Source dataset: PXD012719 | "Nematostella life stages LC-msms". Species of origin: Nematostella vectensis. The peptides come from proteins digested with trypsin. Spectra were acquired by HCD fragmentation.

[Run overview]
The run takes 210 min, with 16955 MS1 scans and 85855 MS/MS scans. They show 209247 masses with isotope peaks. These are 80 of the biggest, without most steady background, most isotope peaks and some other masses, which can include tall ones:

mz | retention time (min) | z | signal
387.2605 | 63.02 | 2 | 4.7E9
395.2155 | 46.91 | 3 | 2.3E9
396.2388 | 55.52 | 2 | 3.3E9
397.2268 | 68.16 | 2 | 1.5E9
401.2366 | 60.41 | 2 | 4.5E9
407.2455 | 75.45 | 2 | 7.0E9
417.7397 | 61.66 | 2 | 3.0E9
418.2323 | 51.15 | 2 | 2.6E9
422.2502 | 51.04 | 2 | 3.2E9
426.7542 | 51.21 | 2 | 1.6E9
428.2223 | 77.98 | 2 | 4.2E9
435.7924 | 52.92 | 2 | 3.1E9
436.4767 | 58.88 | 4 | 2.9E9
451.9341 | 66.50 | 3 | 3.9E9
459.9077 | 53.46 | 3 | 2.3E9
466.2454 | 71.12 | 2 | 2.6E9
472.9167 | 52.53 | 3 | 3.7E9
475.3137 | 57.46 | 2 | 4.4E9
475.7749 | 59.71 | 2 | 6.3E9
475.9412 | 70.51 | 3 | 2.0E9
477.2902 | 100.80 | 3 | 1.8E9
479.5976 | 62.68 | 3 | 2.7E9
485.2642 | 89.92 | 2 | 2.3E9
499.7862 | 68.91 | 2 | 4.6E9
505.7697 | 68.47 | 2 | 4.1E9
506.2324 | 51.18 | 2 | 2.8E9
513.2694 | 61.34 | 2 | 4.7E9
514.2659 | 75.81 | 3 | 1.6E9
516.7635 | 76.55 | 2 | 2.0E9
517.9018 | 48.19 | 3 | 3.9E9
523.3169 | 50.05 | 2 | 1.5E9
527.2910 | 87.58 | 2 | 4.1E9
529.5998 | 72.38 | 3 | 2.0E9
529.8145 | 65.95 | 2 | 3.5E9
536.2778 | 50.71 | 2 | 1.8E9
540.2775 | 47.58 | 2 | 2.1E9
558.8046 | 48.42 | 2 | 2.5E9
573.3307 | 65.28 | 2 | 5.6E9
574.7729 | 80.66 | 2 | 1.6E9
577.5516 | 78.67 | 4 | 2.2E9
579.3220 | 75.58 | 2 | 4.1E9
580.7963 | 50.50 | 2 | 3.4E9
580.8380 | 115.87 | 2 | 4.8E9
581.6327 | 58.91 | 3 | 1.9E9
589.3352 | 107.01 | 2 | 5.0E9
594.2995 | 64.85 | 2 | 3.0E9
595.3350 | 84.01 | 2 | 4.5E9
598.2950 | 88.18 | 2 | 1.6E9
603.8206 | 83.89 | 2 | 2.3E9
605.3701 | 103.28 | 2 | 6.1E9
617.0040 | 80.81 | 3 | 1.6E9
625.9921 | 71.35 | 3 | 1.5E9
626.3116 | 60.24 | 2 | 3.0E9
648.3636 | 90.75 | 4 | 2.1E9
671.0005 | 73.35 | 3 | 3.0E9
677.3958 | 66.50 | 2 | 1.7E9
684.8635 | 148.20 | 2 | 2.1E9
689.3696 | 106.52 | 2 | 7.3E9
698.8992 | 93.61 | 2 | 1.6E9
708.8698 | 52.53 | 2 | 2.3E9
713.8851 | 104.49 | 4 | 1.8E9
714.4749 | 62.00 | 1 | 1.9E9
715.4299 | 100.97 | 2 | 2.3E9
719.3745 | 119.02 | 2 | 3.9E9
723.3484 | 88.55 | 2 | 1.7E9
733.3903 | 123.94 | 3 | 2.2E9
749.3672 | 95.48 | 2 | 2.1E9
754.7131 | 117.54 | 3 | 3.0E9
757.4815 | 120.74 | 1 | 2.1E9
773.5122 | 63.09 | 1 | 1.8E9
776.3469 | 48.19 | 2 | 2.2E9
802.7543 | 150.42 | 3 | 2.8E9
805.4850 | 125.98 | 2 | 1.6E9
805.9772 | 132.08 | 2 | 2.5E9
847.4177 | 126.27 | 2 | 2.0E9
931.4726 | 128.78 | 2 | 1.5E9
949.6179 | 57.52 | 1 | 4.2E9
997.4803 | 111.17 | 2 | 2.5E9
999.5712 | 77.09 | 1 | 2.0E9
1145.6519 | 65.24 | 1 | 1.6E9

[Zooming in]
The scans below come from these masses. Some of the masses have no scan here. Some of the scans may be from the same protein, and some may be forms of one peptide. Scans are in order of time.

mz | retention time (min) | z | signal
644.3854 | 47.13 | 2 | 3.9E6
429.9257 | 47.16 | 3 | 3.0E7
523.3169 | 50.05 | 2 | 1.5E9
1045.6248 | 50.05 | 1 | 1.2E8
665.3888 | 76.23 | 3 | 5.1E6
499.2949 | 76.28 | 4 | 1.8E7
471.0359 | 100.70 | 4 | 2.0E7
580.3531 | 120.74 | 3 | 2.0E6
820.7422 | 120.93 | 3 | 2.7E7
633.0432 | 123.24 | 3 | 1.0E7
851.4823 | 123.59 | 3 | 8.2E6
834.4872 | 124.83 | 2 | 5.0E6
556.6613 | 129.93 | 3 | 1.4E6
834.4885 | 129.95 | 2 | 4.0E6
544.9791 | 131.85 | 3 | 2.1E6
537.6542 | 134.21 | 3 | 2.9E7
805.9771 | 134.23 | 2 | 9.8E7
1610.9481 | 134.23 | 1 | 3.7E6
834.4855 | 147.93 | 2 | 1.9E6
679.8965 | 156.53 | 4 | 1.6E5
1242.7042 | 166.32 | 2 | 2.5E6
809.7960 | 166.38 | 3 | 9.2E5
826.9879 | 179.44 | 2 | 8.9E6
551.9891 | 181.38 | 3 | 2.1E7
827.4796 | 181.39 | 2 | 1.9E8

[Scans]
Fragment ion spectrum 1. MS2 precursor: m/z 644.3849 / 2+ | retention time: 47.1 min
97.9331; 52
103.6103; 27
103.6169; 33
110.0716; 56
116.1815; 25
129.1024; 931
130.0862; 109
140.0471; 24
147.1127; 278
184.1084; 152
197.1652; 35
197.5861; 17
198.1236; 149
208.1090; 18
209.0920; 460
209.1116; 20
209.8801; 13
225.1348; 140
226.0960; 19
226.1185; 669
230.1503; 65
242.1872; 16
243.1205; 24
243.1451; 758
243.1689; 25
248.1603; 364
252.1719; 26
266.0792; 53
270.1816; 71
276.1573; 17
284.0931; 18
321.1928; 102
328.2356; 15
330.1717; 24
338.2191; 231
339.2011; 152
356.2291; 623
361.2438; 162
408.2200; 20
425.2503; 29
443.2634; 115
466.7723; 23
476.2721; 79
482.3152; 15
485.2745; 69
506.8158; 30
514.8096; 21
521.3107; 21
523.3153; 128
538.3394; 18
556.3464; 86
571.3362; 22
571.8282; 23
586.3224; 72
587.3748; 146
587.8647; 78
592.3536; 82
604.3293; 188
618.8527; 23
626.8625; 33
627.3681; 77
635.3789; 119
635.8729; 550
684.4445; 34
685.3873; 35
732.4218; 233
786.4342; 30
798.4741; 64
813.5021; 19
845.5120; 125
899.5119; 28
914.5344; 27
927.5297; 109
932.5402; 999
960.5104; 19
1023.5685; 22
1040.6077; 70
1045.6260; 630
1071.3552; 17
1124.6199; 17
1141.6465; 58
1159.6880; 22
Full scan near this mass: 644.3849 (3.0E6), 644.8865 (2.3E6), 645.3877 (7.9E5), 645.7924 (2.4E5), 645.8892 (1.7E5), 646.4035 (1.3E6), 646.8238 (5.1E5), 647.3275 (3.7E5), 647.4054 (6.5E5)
Peak assignments:
  147.11 y1
  248.16 y2
  361.24 y3
  476.27 y4
  604.33 y5
  732.42 y6
  845.51 y7
  932.54 y8
  466.77 y8^2+
  1045.63 y9
  523.32 y9^2+
  243.15 b2
  356.23 b3
  443.26 b4
  556.35 b5
  684.44 b6
  927.53 b8
  1040.61 b9
  1141.65 b10
  571.34 b10^2+
  129.10 y1-18
  130.09 y1-17
  230.15 y2-18
  586.32 y5-18
  914.53 y8-18
  514.81 y9-17^2+
  225.13 b2-18
  226.12 b2-17
  338.22 b3-18
  339.20 b3-17
  425.25 b4-18
  538.34 b5-18
  1124.62 b10-17
  328.24 a3
  635.38 prec-18^2+
  635.87 prec-17^2+
  242.19 int(KI)
  485.27 int(IKQN(deam))
Ranked matches:
* NKISIKQN(deam)ITK | 0.98

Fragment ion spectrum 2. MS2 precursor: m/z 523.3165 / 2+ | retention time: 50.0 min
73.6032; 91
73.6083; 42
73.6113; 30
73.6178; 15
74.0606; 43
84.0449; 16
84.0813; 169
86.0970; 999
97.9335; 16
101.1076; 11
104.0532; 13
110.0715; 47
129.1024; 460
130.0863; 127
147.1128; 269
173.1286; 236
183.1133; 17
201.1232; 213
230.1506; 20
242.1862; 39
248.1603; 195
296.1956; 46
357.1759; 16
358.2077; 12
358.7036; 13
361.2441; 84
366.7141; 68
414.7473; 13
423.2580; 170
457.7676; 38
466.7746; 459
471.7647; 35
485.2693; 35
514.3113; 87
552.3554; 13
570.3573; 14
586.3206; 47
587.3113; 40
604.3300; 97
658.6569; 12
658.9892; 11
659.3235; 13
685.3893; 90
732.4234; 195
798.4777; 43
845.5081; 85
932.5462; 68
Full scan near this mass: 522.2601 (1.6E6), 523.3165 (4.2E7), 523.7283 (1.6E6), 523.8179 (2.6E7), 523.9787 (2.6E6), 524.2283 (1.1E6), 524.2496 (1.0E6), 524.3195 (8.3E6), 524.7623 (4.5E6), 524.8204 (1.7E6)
Relative to scan 1, the neutral mass is about 242.14 Da lighter. Shared peaks include scan 1's y1, y2, y3, y5, y6, y7, y8 and y8^2+. Moved by the same mass: scan 1's b4 to 201.12 (b2 here), b8 to 685.39 (b6 here), b9 to 798.48 (b7 here).
Peak assignments:
  147.11 y1
  248.16 y2
  361.24 y3
  604.33 y5
  732.42 y6
  366.71 y6^2+
  845.51 y7
  423.26 y7^2+
  932.55 y8
  466.77 y8^2+
  201.12 b2
  570.36 b5
  685.39 b6
  798.48 b7
  129.10 y1-18
  130.09 y1-17
  230.15 y2-18
  586.32 y5-18
  414.75 y7-17^2+
  457.77 y8-18^2+
  183.11 b2-18
  296.20 b3-18
  552.36 b5-18
  173.13 a2
  514.31 prec-18^2+
  242.19 int(IK)
  357.18 int(QN(deam)I)
  485.27 int(IKQN(deam))
  74.06 immonium T
  84.04 immonium Q-17
  84.08 immonium K-17
  86.10 immonium L/I
  101.11 immonium K
Ranked matches:
* ISIKQN(deam)ITK | 0.98

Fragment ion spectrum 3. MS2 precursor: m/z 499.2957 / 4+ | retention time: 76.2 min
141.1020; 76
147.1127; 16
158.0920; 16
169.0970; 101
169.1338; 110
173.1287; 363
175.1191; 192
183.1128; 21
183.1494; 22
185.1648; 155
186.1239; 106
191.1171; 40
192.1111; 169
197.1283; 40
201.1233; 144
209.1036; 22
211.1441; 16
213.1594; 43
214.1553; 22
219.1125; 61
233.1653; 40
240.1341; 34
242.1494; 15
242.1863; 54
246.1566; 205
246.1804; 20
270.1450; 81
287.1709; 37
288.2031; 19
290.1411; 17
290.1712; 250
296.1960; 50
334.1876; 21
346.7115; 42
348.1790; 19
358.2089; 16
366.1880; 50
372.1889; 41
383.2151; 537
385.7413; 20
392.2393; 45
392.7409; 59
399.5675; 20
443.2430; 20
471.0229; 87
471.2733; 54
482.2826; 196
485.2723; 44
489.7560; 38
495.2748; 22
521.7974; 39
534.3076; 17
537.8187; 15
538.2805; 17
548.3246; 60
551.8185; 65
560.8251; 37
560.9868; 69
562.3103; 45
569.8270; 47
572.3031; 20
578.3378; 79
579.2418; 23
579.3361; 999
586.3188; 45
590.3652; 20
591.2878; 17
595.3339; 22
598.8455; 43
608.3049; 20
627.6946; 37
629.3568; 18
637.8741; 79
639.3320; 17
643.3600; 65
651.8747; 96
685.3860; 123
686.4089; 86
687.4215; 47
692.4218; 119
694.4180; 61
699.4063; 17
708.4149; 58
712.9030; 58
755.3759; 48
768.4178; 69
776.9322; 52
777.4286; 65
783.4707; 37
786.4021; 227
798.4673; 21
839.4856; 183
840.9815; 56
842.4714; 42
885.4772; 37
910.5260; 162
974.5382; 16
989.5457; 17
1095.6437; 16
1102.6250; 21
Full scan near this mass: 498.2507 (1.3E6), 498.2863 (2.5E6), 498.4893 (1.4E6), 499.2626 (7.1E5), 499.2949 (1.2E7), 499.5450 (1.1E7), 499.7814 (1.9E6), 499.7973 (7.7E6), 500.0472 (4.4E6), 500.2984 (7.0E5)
Peak assignments:
  175.12 y1
  246.16 y2
  383.22 y3
  192.11 y3^2+
  482.28 y4
  579.34 y5
  290.17 y5^2+
  692.42 y6
  346.71 y6^2+
  839.49 y7
  910.53 y8
  712.90 y12^2+
  776.93 y13^2+
  840.98 y14^2+
  560.99 y14^3+
  627.69 y16^3+
  471.02 y16^4+
  201.12 b2
  578.34 b10^2+
  651.87 b11^2+
  708.41 b12^2+
  158.09 y1-17
  366.19 y3-17
  562.31 y5-17
  768.42 y13-17^2+
  183.11 b2-18
  296.20 b3-18
  534.31 b9-17^2+
  569.83 b10-17^2+
  643.36 b11-17^2+
  699.41 b12-18^2+
  173.13 a2
  169.13 int(PV-28)
  183.15 int(LP-28)
  191.12 int(AF-28)
  197.13 int(PV)
  209.10 int(HA)
  211.14 int(LP)
  219.11 int(AF)
  242.19 int(IK)
  334.19 int(PVH)
  471.27 y16^4+ isotope
  777.43 y13^2+ isotope
Ranked matches:
* ISIKQNITK(cm)AFLPVHAR | 0.70

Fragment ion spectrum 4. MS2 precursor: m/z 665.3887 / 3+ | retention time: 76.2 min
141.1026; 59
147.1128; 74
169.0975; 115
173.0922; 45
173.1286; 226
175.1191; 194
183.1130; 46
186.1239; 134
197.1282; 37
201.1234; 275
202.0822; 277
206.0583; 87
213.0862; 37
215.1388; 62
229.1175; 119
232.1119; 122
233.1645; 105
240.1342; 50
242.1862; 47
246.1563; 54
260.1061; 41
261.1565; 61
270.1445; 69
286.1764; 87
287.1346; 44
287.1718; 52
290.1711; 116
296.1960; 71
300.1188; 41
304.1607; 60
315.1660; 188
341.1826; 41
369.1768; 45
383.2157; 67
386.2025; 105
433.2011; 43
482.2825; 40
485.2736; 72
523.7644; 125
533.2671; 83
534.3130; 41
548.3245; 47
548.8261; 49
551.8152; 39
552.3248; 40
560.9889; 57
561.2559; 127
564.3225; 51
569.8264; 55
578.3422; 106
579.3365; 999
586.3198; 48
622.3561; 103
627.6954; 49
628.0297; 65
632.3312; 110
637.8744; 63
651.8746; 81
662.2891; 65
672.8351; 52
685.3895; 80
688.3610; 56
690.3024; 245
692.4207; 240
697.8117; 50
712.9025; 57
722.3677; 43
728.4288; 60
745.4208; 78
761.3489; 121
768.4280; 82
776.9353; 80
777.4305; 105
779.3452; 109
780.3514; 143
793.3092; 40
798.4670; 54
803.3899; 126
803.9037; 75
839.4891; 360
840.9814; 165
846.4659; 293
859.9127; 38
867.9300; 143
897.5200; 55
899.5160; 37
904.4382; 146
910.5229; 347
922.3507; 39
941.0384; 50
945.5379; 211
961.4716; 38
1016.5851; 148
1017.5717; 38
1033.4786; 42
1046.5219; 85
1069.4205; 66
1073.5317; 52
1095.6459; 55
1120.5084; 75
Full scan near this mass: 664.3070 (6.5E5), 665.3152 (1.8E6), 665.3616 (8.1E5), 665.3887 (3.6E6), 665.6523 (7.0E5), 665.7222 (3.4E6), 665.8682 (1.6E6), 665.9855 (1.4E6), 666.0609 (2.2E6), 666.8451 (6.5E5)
Relative to scan 2, this peptide measures about 948.53 Da heavier. Recurring here: that scan's b2. Shifted by that mass, divided by the ion's charge: scan 2's y6^2+ to 840.98 (y14^2+ here), y7^2+ to 897.52 (y15^2+ here), y8^2+ to 941.04 (y16^2+ here).
Peak assignments:
  175.12 y1
  246.16 y2
  383.22 y3
  482.28 y4
  579.34 y5
  290.17 y5^2+
  692.42 y6
  839.49 y7
  910.52 y8
  712.90 y12^2+
  776.94 y13^2+
  840.98 y14^2+
  560.99 y14^3+
  897.52 y15^2+
  941.04 y16^2+
  627.70 y16^3+
  201.12 b2
  578.34 b10^2+
  651.87 b11^2+
  768.43 y13-17^2+
  183.11 b2-18
  296.20 b3-18
  534.31 b9-17^2+
  569.83 b10-17^2+
  173.13 a2
  628.03 y16^3+ isotope
  777.43 y13^2+ isotope
Ranked matches:
* ISIKQNITK(cm)AFLPVHAR | 0.75

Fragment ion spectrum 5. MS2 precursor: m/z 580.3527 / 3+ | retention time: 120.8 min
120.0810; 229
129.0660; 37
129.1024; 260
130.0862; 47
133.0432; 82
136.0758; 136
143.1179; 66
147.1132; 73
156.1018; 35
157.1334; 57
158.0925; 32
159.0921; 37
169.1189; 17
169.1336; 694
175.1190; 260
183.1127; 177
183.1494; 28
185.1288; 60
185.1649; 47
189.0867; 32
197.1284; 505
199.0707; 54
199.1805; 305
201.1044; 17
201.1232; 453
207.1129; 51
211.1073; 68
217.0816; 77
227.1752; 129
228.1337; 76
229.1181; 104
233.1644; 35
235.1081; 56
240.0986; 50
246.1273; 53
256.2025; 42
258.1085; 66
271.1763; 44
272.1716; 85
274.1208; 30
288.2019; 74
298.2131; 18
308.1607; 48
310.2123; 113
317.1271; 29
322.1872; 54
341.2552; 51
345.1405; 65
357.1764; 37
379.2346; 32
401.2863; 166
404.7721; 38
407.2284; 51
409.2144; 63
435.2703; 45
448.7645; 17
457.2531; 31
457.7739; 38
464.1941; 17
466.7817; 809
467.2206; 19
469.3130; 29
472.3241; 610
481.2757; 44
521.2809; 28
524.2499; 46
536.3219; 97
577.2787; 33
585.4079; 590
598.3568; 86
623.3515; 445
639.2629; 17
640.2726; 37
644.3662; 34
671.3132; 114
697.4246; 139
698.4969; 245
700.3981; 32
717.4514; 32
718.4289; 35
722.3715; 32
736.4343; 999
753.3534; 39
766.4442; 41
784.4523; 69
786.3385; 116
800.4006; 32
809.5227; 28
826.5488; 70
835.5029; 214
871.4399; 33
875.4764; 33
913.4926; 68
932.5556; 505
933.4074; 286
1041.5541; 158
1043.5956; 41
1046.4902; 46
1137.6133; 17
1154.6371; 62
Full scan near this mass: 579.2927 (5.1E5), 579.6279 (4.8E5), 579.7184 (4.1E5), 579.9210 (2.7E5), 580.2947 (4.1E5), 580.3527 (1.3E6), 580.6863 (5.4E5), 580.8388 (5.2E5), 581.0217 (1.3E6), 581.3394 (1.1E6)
Peak assignments:
  175.12 y1
  288.20 y2
  401.29 y3
  472.32 y4
  585.41 y5
  698.50 y6
  826.55 y7
  341.26 b3
  469.31 b4
  598.36 b5
  697.42 b6
  784.45 b7
  913.49 b8
  457.25 b8^2+
  1041.55 b9
  521.28 b9^2+
  1154.64 b10
  158.09 y1-17
  271.18 y2-17
  809.52 y7-17
  766.44 b7-18
  1137.61 b10-17
  298.21 int(LIA)
  345.14 int(SEQ)
  357.18 int(VQE)
Ranked matches:
* KIVQEVSEQLIALLR | 0.99

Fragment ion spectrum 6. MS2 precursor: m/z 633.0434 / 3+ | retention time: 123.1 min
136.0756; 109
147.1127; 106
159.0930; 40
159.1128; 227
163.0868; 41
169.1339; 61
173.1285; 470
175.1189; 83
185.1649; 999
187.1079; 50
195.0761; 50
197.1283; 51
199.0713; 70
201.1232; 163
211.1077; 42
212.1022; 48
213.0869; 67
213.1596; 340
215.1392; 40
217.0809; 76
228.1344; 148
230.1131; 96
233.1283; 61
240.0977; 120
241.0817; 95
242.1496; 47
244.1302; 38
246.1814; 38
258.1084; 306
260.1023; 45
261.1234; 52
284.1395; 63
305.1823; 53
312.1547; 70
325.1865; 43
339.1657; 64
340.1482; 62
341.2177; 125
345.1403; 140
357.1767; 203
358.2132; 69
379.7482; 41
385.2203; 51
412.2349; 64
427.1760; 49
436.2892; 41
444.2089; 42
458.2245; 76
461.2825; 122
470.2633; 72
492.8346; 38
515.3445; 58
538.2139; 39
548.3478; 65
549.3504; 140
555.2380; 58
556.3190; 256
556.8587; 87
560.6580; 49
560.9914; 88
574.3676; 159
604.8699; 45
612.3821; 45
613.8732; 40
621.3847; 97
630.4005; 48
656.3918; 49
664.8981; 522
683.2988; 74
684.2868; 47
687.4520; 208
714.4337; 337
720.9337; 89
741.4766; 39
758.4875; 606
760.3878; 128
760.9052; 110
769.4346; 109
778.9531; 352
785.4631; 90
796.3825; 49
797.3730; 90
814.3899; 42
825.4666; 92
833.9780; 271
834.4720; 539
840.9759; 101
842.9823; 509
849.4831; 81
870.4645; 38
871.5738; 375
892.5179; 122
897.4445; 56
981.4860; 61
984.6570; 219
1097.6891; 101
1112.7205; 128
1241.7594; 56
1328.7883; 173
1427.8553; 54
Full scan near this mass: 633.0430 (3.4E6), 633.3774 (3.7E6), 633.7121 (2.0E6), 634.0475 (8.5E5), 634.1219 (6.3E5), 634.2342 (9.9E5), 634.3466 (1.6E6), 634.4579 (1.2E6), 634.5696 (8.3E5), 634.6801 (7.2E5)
Peak assignments:
  147.11 y1
  305.18 y3
  461.28 y4
  574.37 y5
  687.45 y6
  758.49 y7
  379.75 y7^2+
  871.57 y8
  436.29 y8^2+
  984.66 y9
  492.83 y9^2+
  1112.72 y10
  556.86 y10^2+
  1241.76 y11
  621.38 y11^2+
  1328.79 y12
  664.90 y12^2+
  1427.86 y13
  714.43 y13^2+
  778.95 y14^2+
  842.98 y15^2+
  892.52 y16^2+
  213.16 b2
  341.22 b3
  470.26 b4
  548.35 y10-17^2+
  612.38 y11-18^2+
  656.39 y12-17^2+
  833.98 y15-18^2+
  834.47 y15-17^2+
  185.16 a2
  159.11 int(VS-28)
  187.11 int(VS)
  199.07 int(SE-18)
  217.08 int(SE)
  228.13 int(VQ)
  230.11 int(QE-28)
  240.10 int(QE-18)
  242.15 int(QL)
  258.11 int(QE)
  339.17 int(VQE-18)
  345.14 int(SEQ)
  357.18 int(VQE)
  444.21 int(QEVS)
  458.22 int(SEQL)
Ranked matches:
* IVQEVSEQLIALLRGTK | 0.99

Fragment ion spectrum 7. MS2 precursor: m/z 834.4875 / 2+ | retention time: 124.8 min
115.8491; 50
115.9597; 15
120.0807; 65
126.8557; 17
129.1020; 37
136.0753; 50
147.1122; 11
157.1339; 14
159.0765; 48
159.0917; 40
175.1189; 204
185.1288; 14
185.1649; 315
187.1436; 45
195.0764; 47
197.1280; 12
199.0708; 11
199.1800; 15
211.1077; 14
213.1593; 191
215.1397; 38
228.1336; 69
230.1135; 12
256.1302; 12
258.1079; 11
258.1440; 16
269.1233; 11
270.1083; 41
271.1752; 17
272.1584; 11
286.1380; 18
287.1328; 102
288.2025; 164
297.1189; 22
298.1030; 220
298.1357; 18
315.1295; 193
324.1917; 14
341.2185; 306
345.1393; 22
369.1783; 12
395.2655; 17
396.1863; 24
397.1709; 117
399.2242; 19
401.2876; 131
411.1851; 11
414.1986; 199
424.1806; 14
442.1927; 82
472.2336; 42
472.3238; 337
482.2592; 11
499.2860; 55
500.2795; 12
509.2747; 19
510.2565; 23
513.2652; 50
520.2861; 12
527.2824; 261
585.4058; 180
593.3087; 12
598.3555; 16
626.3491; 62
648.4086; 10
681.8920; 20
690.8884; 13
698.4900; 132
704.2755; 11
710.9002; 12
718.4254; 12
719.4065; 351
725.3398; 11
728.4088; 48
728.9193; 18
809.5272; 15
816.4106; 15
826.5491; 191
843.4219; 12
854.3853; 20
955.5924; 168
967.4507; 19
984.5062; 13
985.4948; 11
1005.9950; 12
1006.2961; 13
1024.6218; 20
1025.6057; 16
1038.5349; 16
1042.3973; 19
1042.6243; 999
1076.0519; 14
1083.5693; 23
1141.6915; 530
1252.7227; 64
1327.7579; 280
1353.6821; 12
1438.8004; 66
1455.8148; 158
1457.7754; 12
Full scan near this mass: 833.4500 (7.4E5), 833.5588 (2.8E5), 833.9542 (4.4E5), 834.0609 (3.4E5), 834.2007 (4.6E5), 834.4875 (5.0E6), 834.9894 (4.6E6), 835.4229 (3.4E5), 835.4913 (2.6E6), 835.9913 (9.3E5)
Against scan 5, the neutral mass is about 71.08 Da lighter. The peaks in common include scan 5's y1, y2, y3, y4, y5, y6 and y7. Moved by the same mass: that scan's b5 to 527.28 (b4 here), b6 to 626.35 (b5 here), b10 to 1083.57 (b9 here).
Peak assignments:
  175.12 y1
  288.20 y2
  401.29 y3
  472.32 y4
  585.41 y5
  698.49 y6
  826.55 y7
  955.59 y8
  1042.62 y9
  1141.69 y10
  1327.76 y11
  1455.81 y12
  728.41 y12^2+
  213.16 b2
  341.22 b3
  527.28 b4
  626.35 b5
  1083.57 b9
  271.18 y2-17
  809.53 y7-17
  1024.62 y9-18
  1025.61 y9-17
  1438.80 y12-17
  719.41 y12-18^2+
  324.19 b3-17
  509.27 b4-18
  510.26 b4-17
  185.16 a2
  499.29 a4
  598.36 a5
  157.13 int(IA-28)
  185.13 int(IA)
  228.13 int(VQ)
  230.11 int(EQ-28)
  258.11 int(EQ)
  258.14 int(E(cam)V-28)
  286.14 int(E(cam)V)
  287.13 int(QE(cam)-28)
  297.12 int(QE(cam)-18)
  315.13 int(QE(cam))
  345.14 int(SEQ)
  396.19 int(VQE(cam)-18)
  414.20 int(VQE(cam))
  513.27 int(VQE(cam)V)
Ranked matches:
* IVQE(cam)VSEQLIALLR | 0.90

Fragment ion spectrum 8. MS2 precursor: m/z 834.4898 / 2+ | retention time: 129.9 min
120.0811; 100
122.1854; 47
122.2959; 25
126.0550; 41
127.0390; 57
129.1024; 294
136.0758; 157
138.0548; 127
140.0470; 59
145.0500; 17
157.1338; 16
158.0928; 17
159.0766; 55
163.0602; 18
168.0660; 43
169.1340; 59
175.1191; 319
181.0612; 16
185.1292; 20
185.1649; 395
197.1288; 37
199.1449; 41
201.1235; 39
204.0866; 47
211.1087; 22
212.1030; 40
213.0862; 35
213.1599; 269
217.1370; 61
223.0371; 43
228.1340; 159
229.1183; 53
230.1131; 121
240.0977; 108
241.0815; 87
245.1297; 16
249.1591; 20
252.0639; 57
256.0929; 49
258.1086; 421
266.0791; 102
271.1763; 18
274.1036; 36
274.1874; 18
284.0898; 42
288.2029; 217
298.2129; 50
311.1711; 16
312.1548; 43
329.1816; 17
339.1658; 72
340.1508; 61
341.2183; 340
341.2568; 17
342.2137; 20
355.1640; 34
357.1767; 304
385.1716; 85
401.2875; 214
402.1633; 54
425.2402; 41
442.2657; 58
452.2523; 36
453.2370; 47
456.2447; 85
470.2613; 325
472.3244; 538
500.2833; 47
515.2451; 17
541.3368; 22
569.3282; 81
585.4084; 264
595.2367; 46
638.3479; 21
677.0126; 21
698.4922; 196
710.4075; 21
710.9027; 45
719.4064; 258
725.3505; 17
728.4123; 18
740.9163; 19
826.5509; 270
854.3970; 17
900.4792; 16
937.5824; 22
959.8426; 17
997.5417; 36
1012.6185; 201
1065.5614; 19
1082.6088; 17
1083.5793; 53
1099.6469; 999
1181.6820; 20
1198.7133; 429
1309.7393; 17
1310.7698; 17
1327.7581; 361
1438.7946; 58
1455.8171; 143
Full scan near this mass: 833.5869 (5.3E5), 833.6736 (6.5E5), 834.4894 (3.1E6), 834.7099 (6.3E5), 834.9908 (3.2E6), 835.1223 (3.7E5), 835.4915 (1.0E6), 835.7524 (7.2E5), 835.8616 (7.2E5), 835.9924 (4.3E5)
Same precursor as scan 7, but 5 min later. A modification may sit on another residue here, which would move the fragments between the two sites. Recurring here: scan 7's y3, y4, y5, y6, y7, y11, y12 and y12^2+.
Peak assignments:
  175.12 y1
  288.20 y2
  401.29 y3
  472.32 y4
  585.41 y5
  698.49 y6
  826.55 y7
  1012.62 y8
  1099.65 y9
  1198.71 y10
  1327.76 y11
  1455.82 y12
  728.41 y12^2+
  213.16 b2
  341.22 b3
  470.26 b4
  569.33 b5
  158.09 y1-17
  271.18 y2-17
  1181.68 y10-17
  1309.74 y11-18
  1438.79 y12-17
  719.41 y12-18^2+
  452.25 b4-18
  453.24 b4-17
  638.35 b6-18
  1065.56 b9-18
  185.16 a2
  442.27 a4
  541.34 a5
  157.13 int(IA-28)
  185.13 int(IA)
  201.12 int(EV-28)
  211.11 int(EV-18)
  228.13 int(VQ)
  229.12 int(EV)
  230.11 int(QE-28)
  240.10 int(QE-18)
  256.09 int(SE(cam)-18)
  258.11 int(QE)
  274.10 int(SE(cam))
  298.21 int(LIA)
  339.17 int(VQE-18)
  357.18 int(VQE)
  402.16 int(SE(cam)Q)
  456.24 int(VQEV)
  515.25 int(SE(cam)QL)
Ranked matches:
* IVQEVSE(cam)QLIALLR | 0.90

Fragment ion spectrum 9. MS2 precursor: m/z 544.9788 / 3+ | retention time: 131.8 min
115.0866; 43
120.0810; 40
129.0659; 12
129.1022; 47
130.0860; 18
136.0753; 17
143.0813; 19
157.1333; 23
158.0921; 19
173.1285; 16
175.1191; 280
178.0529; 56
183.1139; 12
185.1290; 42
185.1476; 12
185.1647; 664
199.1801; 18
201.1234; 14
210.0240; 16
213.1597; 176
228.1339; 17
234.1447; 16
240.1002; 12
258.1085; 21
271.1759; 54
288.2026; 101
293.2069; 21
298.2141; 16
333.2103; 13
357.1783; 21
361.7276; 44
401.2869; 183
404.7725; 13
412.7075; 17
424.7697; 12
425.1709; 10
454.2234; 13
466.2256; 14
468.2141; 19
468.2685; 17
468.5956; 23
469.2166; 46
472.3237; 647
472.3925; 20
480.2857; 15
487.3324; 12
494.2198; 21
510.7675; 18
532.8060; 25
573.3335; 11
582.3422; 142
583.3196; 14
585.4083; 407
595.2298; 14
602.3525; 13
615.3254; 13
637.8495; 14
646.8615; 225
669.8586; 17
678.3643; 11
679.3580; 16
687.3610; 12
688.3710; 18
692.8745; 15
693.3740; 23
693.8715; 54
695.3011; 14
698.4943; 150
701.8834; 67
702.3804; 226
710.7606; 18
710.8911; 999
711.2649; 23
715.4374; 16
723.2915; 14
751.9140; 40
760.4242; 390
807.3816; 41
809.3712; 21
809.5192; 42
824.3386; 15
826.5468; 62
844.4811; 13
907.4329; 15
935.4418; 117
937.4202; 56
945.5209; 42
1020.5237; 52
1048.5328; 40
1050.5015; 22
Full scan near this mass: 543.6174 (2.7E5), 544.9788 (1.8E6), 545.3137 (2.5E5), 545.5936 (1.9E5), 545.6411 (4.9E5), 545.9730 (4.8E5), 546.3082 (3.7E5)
Compared with scan 7, this peptide measures about 35.05 Da lighter. The peaks in common include that scan's b2, y1, y2, y3, y4, y5, y6 and y7. Shifted by that mass, divided by the ion's charge: scan 7's b9 to 1048.53, y12^2+ to 710.89.
Peak assignments:
  175.12 y1
  288.20 y2
  401.29 y3
  472.32 y4
  585.41 y5
  293.21 y5^2+
  698.49 y6
  826.55 y7
  532.81 y9^2+
  582.34 y10^2+
  646.86 y11^2+
  710.89 y12^2+
  760.42 y13^2+
  213.16 b2
  807.38 b7
  935.44 b8
  1048.53 b9
  158.09 y1-17
  271.18 y2-17
  809.52 y7-17
  480.29 y8-18^2+
  573.33 y10-18^2+
  637.85 y11-18^2+
  701.88 y12-18^2+
  702.38 y12-17^2+
  751.91 y13-17^2+
  185.16 a2
  157.13 int(IA-28)
  185.13 int(IA)
  228.13 int(VQ)
  258.11 int(QE)
  298.21 int(LIA)
  357.18 int(VQE)
Ranked matches:
* IVQEVSEQLIALLR and a sodium ion in place of a proton (+21.982 Da), position not fixed by the fragments | 0.90

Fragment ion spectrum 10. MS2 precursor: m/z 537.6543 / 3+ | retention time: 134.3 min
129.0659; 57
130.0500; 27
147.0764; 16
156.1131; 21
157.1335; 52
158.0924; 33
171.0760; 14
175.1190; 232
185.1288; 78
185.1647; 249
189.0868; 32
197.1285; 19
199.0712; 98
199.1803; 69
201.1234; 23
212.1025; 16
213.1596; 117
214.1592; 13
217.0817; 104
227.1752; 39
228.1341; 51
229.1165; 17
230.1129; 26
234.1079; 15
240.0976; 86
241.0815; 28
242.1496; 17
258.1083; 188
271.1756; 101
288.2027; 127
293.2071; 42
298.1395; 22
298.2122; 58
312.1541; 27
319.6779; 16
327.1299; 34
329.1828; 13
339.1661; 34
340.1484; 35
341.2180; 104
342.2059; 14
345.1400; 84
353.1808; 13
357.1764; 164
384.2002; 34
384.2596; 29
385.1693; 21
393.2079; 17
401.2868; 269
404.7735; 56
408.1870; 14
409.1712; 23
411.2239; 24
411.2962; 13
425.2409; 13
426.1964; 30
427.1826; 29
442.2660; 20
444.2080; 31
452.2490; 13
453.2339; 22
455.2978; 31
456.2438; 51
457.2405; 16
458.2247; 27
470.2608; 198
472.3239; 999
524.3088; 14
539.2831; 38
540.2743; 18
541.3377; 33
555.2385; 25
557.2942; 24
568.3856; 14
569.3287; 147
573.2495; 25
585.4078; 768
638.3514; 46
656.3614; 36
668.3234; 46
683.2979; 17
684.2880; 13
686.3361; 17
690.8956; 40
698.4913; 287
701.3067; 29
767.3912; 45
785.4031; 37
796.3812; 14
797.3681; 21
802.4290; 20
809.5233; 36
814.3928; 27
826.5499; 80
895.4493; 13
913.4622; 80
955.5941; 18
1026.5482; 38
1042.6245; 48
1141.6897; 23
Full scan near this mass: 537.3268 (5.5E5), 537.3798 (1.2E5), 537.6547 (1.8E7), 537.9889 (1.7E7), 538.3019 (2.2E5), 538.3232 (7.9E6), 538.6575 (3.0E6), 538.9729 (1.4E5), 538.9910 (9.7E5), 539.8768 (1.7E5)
Against scan 7, the neutral mass is about 57.02 Da lighter. Shared peaks include that scan's y3, y4, y5, y6, y7, y8, y9 and y10. Moved by the same mass: scan 7's b4 to 470.26, b5 to 569.33, b9 to 1026.55.
Peak assignments:
  175.12 y1
  288.20 y2
  401.29 y3
  472.32 y4
  585.41 y5
  293.21 y5^2+
  698.49 y6
  826.55 y7
  955.59 y8
  1042.62 y9
  1141.69 y10
  213.16 b2
  341.22 b3
  470.26 b4
  569.33 b5
  656.36 b6
  785.40 b7
  913.46 b8
  1026.55 b9
  158.09 y1-17
  271.18 y2-17
  384.26 y3-17
  455.30 y4-17
  568.39 y5-17
  809.52 y7-17
  690.90 y12-18^2+
  452.25 b4-18
  453.23 b4-17
  638.35 b6-18
  767.39 b7-18
  895.45 b8-18
  185.16 a2
  442.27 a4
  541.34 a5
  157.13 int(IA-28)
  185.13 int(IA)
  189.09 int(SE-28)
  199.07 int(SE-18)
  199.18 int(LI-28)
  201.12 int(EV-28)
  217.08 int(SE)
  227.18 int(LI)
  228.13 int(VQ)
  229.12 int(EV)
  230.11 int(QE-28)
  240.10 int(QE-18)
  242.15 int(QL)
  258.11 int(QE)
  298.21 int(LIA)
  327.13 int(SEQ-18)
  339.17 int(VQE-18)
  345.14 int(SEQ)
  357.18 int(VQE)
  411.30 int(LIAL)
  444.21 int(QEVS)
  456.24 int(VQEV)
  458.22 int(SEQL)
Ranked matches:
* IVQEVSEQLIALLR | 0.99

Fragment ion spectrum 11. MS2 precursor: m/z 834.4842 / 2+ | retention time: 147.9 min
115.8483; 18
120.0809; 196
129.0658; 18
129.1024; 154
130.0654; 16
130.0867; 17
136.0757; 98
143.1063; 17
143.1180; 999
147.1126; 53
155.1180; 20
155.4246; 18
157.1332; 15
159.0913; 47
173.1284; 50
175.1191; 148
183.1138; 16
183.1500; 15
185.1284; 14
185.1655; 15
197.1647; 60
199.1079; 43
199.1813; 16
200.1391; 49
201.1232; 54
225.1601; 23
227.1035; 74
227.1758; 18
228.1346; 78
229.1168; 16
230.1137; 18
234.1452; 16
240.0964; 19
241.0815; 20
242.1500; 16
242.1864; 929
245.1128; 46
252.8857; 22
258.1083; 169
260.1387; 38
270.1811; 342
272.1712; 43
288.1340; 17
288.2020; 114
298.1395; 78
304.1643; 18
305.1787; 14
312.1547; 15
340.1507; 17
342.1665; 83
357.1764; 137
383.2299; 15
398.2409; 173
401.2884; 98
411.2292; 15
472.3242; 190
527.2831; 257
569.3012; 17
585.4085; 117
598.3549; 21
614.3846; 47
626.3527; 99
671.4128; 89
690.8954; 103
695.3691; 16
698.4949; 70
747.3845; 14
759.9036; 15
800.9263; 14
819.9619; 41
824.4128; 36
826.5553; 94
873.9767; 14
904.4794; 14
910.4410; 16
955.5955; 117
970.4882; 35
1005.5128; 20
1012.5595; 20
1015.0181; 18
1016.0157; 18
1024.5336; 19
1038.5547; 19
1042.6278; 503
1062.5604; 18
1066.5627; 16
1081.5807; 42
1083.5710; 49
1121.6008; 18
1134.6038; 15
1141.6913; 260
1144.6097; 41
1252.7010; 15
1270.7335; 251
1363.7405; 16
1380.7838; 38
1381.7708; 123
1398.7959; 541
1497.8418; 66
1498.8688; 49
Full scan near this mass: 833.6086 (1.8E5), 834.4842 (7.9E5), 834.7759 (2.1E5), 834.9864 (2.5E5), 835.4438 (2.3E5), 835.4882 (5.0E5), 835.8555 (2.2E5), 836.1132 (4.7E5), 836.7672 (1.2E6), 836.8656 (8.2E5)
Same precursor as scan 7, but 23 min later. A modification may sit on another residue here, which would move the fragments between the two sites. Shared peaks include that scan's y3, y4, y5, y6, y7, y8, y9 and y10.
Peak assignments:
  175.12 y1
  288.20 y2
  401.29 y3
  472.32 y4
  585.41 y5
  698.49 y6
  826.56 y7
  955.60 y8
  1042.63 y9
  1141.69 y10
  1270.73 y11
  1398.80 y12
  270.18 b2
  398.24 b3
  527.28 b4
  626.35 b5
  970.49 b8
  1083.57 b9
  1380.78 b12
  1381.77 y12-17
  690.90 y12-18^2+
  695.37 b6-18
  824.41 b7-18
  1363.74 b12-17
  143.12 a1
  242.19 a2
  598.35 a5
  157.13 int(IA-28)
  185.13 int(IA)
  199.18 int(LI-28)
  200.14 int(VQ-28)
  201.12 int(EV-28)
  227.18 int(LI)
  228.13 int(VQ)
  229.12 int(EV)
  230.11 int(QE-28)
  240.10 int(QE-18)
  242.15 int(QL)
  258.11 int(QE)
  357.18 int(VQE)
Ranked matches:
* (cam)-IVQEVSEQLIALLR | 0.70

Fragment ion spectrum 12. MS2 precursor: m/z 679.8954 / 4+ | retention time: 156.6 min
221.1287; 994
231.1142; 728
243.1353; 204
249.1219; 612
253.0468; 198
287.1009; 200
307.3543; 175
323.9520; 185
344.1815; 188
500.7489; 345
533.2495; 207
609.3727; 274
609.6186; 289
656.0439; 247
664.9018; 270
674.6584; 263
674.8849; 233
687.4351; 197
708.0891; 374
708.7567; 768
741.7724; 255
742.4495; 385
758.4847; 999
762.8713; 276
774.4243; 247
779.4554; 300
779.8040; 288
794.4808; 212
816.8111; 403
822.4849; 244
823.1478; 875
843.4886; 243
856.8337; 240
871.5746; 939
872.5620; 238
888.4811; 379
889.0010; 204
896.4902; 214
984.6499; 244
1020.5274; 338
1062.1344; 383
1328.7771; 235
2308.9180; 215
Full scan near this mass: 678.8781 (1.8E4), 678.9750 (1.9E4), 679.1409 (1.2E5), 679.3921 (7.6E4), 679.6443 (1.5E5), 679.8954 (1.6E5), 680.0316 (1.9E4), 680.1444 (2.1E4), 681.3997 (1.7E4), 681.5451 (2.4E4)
Peak assignments:
  758.48 y7
  871.57 y8
  984.65 y9
  1328.78 y12
  664.90 y12^2+
  708.09 y19^3+
  741.77 y20^3+
  779.46 y21^3+
  822.48 y22^3+
  249.12 b2
  231.11 b2-18
  221.13 a2
  674.88 prec-17^4+
  243.14 int(EI)
  344.18 int(TEI)
Ranked matches:
* FTEITPKIVQEVSEQLIALLRGTK isolated at M+3 | 0.90

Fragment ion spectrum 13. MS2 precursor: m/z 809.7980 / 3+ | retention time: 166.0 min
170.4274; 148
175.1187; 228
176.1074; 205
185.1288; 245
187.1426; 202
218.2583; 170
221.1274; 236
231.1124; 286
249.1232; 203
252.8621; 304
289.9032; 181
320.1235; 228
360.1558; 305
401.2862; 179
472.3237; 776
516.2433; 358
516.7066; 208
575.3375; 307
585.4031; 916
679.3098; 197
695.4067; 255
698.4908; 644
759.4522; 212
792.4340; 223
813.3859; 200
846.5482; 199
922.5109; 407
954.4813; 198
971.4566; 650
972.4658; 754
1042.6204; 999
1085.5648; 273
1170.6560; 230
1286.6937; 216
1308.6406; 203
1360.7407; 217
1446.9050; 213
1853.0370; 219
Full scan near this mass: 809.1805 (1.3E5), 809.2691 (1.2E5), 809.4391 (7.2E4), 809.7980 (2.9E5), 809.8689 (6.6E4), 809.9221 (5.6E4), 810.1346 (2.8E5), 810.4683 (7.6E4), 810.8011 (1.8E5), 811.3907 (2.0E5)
Against scan 5, this peptide measures about 688.34 Da heavier. Recurring here: that scan's y1, y3, y4, y5 and y6. Moved by the same mass: that scan's b5 to 1286.69 (b11 here).
Peak assignments:
  175.12 y1
  401.29 y3
  472.32 y4
  585.40 y5
  698.49 y6
  1042.62 y9
  249.12 b2
  1286.69 b11
  231.11 b2-18
  360.16 b3-18
  221.13 a2
  185.13 int(IA)
  695.41 int(PKIVQE)
Ranked matches:
* FTEITPKIVQEVSEQLIALLR | 0.90

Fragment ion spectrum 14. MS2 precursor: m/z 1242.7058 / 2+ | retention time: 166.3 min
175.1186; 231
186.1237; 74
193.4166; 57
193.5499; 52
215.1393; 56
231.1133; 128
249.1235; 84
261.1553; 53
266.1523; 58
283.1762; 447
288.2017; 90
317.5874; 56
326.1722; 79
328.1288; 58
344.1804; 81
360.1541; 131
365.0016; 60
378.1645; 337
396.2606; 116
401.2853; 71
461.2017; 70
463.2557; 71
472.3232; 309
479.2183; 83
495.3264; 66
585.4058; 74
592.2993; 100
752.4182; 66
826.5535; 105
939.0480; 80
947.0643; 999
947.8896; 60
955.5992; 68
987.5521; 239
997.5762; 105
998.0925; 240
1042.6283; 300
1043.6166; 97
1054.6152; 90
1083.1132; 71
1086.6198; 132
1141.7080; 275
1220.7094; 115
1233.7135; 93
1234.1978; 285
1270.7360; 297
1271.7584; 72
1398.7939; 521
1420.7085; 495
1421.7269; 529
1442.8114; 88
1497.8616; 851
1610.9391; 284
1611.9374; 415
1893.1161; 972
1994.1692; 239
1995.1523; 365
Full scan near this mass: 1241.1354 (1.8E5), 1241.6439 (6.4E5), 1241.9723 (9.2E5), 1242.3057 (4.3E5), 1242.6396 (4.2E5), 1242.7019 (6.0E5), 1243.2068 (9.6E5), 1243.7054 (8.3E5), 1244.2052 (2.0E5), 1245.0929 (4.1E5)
Against scan 13, this peptide measures about 57.02 Da heavier. Shared peaks include that scan's b2, y1, y3, y4, y5 and y9.
Peak assignments:
  175.12 y1
  288.20 y2
  401.29 y3
  472.32 y4
  585.41 y5
  826.55 y7
  955.60 y8
  1042.63 y9
  1141.71 y10
  1270.74 y11
  1398.79 y12
  1497.86 y13
  1610.94 y14
  1893.12 y16
  947.06 y16^2+
  1994.17 y17
  997.58 y17^2+
  249.12 b2
  378.16 b3
  592.30 b5
  987.55 b8
  1086.62 b9
  1442.81 b12
  231.11 b2-18
  360.15 b3-18
  1233.71 prec-18^2+
  1234.20 prec-17^2+
  215.14 int(IT)
  283.18 int(PK(cam))
  326.17 int(TEI-18)
  344.18 int(TEI)
  396.26 int(PK(cam)I)
  495.33 int(PK(cam)IV)
  1611.94 y14 isotope
Ranked matches:
* FTEITPK(cam)IVQEVSEQLIALLR | 0.75

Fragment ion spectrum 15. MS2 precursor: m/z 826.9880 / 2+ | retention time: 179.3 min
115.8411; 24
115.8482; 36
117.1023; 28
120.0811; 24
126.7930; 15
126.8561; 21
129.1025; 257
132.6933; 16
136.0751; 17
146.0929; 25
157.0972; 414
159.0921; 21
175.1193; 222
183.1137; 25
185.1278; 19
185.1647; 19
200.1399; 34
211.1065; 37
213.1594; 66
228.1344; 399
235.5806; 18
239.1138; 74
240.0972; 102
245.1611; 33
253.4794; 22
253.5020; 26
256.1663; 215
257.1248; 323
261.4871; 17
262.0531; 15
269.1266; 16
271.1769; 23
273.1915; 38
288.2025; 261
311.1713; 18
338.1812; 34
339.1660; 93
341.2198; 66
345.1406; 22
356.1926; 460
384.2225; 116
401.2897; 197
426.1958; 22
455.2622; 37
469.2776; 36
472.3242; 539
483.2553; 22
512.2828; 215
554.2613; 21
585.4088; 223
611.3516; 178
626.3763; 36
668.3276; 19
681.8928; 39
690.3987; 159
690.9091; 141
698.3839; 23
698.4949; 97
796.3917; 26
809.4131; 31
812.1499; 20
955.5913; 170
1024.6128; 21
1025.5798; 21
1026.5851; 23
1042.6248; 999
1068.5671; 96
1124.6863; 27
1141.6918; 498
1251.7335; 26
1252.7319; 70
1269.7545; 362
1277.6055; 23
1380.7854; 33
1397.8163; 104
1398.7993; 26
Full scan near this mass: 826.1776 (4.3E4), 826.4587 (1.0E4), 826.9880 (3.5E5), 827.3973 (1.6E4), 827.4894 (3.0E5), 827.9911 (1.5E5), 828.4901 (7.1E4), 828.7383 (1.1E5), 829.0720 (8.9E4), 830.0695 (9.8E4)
Against scan 7, this peptide measures about 15.00 Da lighter. The peaks in common include that scan's y2, y3, y4, y5, y6, y8, y9 and y10. Moved by the same mass: that scan's b5 to 611.35, b9 to 1068.57.
Peak assignments:
  175.12 y1
  288.20 y2
  401.29 y3
  472.32 y4
  585.41 y5
  698.49 y6
  955.59 y8
  1042.62 y9
  1141.69 y10
  1398.80 y12
  611.35 b5
  698.38 b6
  1068.57 b9
  271.18 y2-17
  1024.61 y9-18
  1025.58 y9-17
  1124.69 y10-17
  1252.73 y11-18
  1380.79 y12-18
  690.91 y12-18^2+
  809.41 b7-18
  185.13 int(IA)
  200.14 int(VQ-28)
  228.13 int(VQ)
  345.14 int(SEQ)
  1026.59 y9-17 isotope
Ranked matches:
* (ac)-IVQEVSEQLIALLR | 0.80
* (ac)-IVEQVSEQLIALLR | 0.05
The order of two neighbouring residues is in doubt.

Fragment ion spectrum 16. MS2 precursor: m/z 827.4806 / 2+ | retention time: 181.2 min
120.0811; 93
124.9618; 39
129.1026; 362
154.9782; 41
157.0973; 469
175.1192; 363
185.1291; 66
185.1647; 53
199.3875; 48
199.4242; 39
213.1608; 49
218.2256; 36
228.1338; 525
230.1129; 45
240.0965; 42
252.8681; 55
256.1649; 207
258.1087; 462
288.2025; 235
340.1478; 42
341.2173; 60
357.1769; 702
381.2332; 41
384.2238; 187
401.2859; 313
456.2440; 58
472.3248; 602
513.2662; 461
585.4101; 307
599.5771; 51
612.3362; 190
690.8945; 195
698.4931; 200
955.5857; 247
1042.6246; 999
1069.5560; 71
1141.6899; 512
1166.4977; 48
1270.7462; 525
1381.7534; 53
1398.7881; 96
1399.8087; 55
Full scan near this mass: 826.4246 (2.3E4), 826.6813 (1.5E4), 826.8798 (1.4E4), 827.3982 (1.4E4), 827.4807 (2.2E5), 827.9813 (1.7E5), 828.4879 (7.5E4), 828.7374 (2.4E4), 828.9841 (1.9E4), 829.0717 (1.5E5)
Compared with scan 7, the neutral mass is about 14.01 Da lighter. Shared peaks include that scan's y2, y3, y4, y5, y6, y8, y9 and y10. Shifted by that mass: that scan's b4 to 513.27, b5 to 612.34, b9 to 1069.56.
Peak assignments:
  175.12 y1
  288.20 y2
  401.29 y3
  472.32 y4
  585.41 y5
  698.49 y6
  955.59 y8
  1042.62 y9
  1141.69 y10
  1270.75 y11
  1398.79 y12
  157.10 b1
  256.16 b2
  384.22 b3
  513.27 b4
  612.34 b5
  1069.56 b9
  1381.75 y12-17
  690.89 y12-18^2+
  129.10 a1
  185.13 int(IA)
  228.13 int(VQ)
  230.11 int(QE-28)
  240.10 int(QE-18)
  258.11 int(QE)
  357.18 int(VQE)
  456.24 int(VQEV)
Ranked matches:
* (carb)-IVQEVSEQLIALLR | 0.90

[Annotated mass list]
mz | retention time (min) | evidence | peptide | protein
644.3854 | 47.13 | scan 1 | NKISIKQN(deam)ITK | Vitellogenin (A7S177)
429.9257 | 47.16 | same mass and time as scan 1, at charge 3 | NKISIKQN(deam)ITK | Vitellogenin (A7S177)
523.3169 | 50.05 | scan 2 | ISIKQN(deam)ITK | Vitellogenin (A7S177)
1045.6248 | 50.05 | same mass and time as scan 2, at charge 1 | ISIKQN(deam)ITK | Vitellogenin (A7S177)
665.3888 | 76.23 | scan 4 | ISIKQNITK(cm)AFLPVHAR (uncertain) | Vitellogenin (A7S177), if the peptide is right
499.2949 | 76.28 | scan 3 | ISIKQNITK(cm)AFLPVHAR (uncertain) | Vitellogenin (A7S177), if the peptide is right
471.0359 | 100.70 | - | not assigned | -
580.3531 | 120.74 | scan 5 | KIVQEVSEQLIALLR | Vitellogenin (A7S177)
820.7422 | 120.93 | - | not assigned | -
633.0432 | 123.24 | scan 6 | IVQEVSEQLIALLRGTK | Vitellogenin (A7S177)
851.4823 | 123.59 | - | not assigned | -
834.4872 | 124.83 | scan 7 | IVQE(cam)VSEQLIALLR | Vitellogenin (A7S177)
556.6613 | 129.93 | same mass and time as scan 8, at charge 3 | IVQEVSE(cam)QLIALLR | Vitellogenin (A7S177)
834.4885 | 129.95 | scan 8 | IVQEVSE(cam)QLIALLR | Vitellogenin (A7S177)
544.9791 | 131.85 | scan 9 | IVQEVSEQLIALLR, carrying a sodium ion in place of a proton (+21.982 Da) at an undetermined site | Vitellogenin (A7S177)
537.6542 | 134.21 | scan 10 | IVQEVSEQLIALLR | Vitellogenin (A7S177)
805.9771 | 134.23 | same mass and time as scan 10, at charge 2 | IVQEVSEQLIALLR | Vitellogenin (A7S177)
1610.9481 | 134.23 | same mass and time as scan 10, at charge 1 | IVQEVSEQLIALLR | Vitellogenin (A7S177)
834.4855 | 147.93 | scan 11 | (cam)-IVQEVSEQLIALLR (uncertain) | Vitellogenin (A7S177), if the peptide is right
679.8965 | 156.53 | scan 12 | FTEITPKIVQEVSEQLIALLRGTK isolated at M+3 | Vitellogenin (A7S177)
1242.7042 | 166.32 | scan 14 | FTEITPK(cam)IVQEVSEQLIALLR (uncertain) | Vitellogenin (A7S177), if the peptide is right
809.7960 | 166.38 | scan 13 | FTEITPKIVQEVSEQLIALLR | Vitellogenin (A7S177)
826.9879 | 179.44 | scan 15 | (ac)-IVQEVSEQLIALLR (uncertain) | Vitellogenin (A7S177), if the peptide is right
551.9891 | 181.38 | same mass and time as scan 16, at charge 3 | (carb)-IVQEVSEQLIALLR | Vitellogenin (A7S177)
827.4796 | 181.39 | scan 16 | (carb)-IVQEVSEQLIALLR | Vitellogenin (A7S177)

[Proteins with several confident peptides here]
- Scans 1, 2, 5, 6, 7, 8, 9, 10, 12, 13 and 16: 7 peptides of Vitellogenin (NEMVEDRAFT_v1g205229, A7S177). These scans cover residues 852-875 and 890-900 of its 1488 residues. Scans 3, 4, 11, 14 and 15 may belong here too.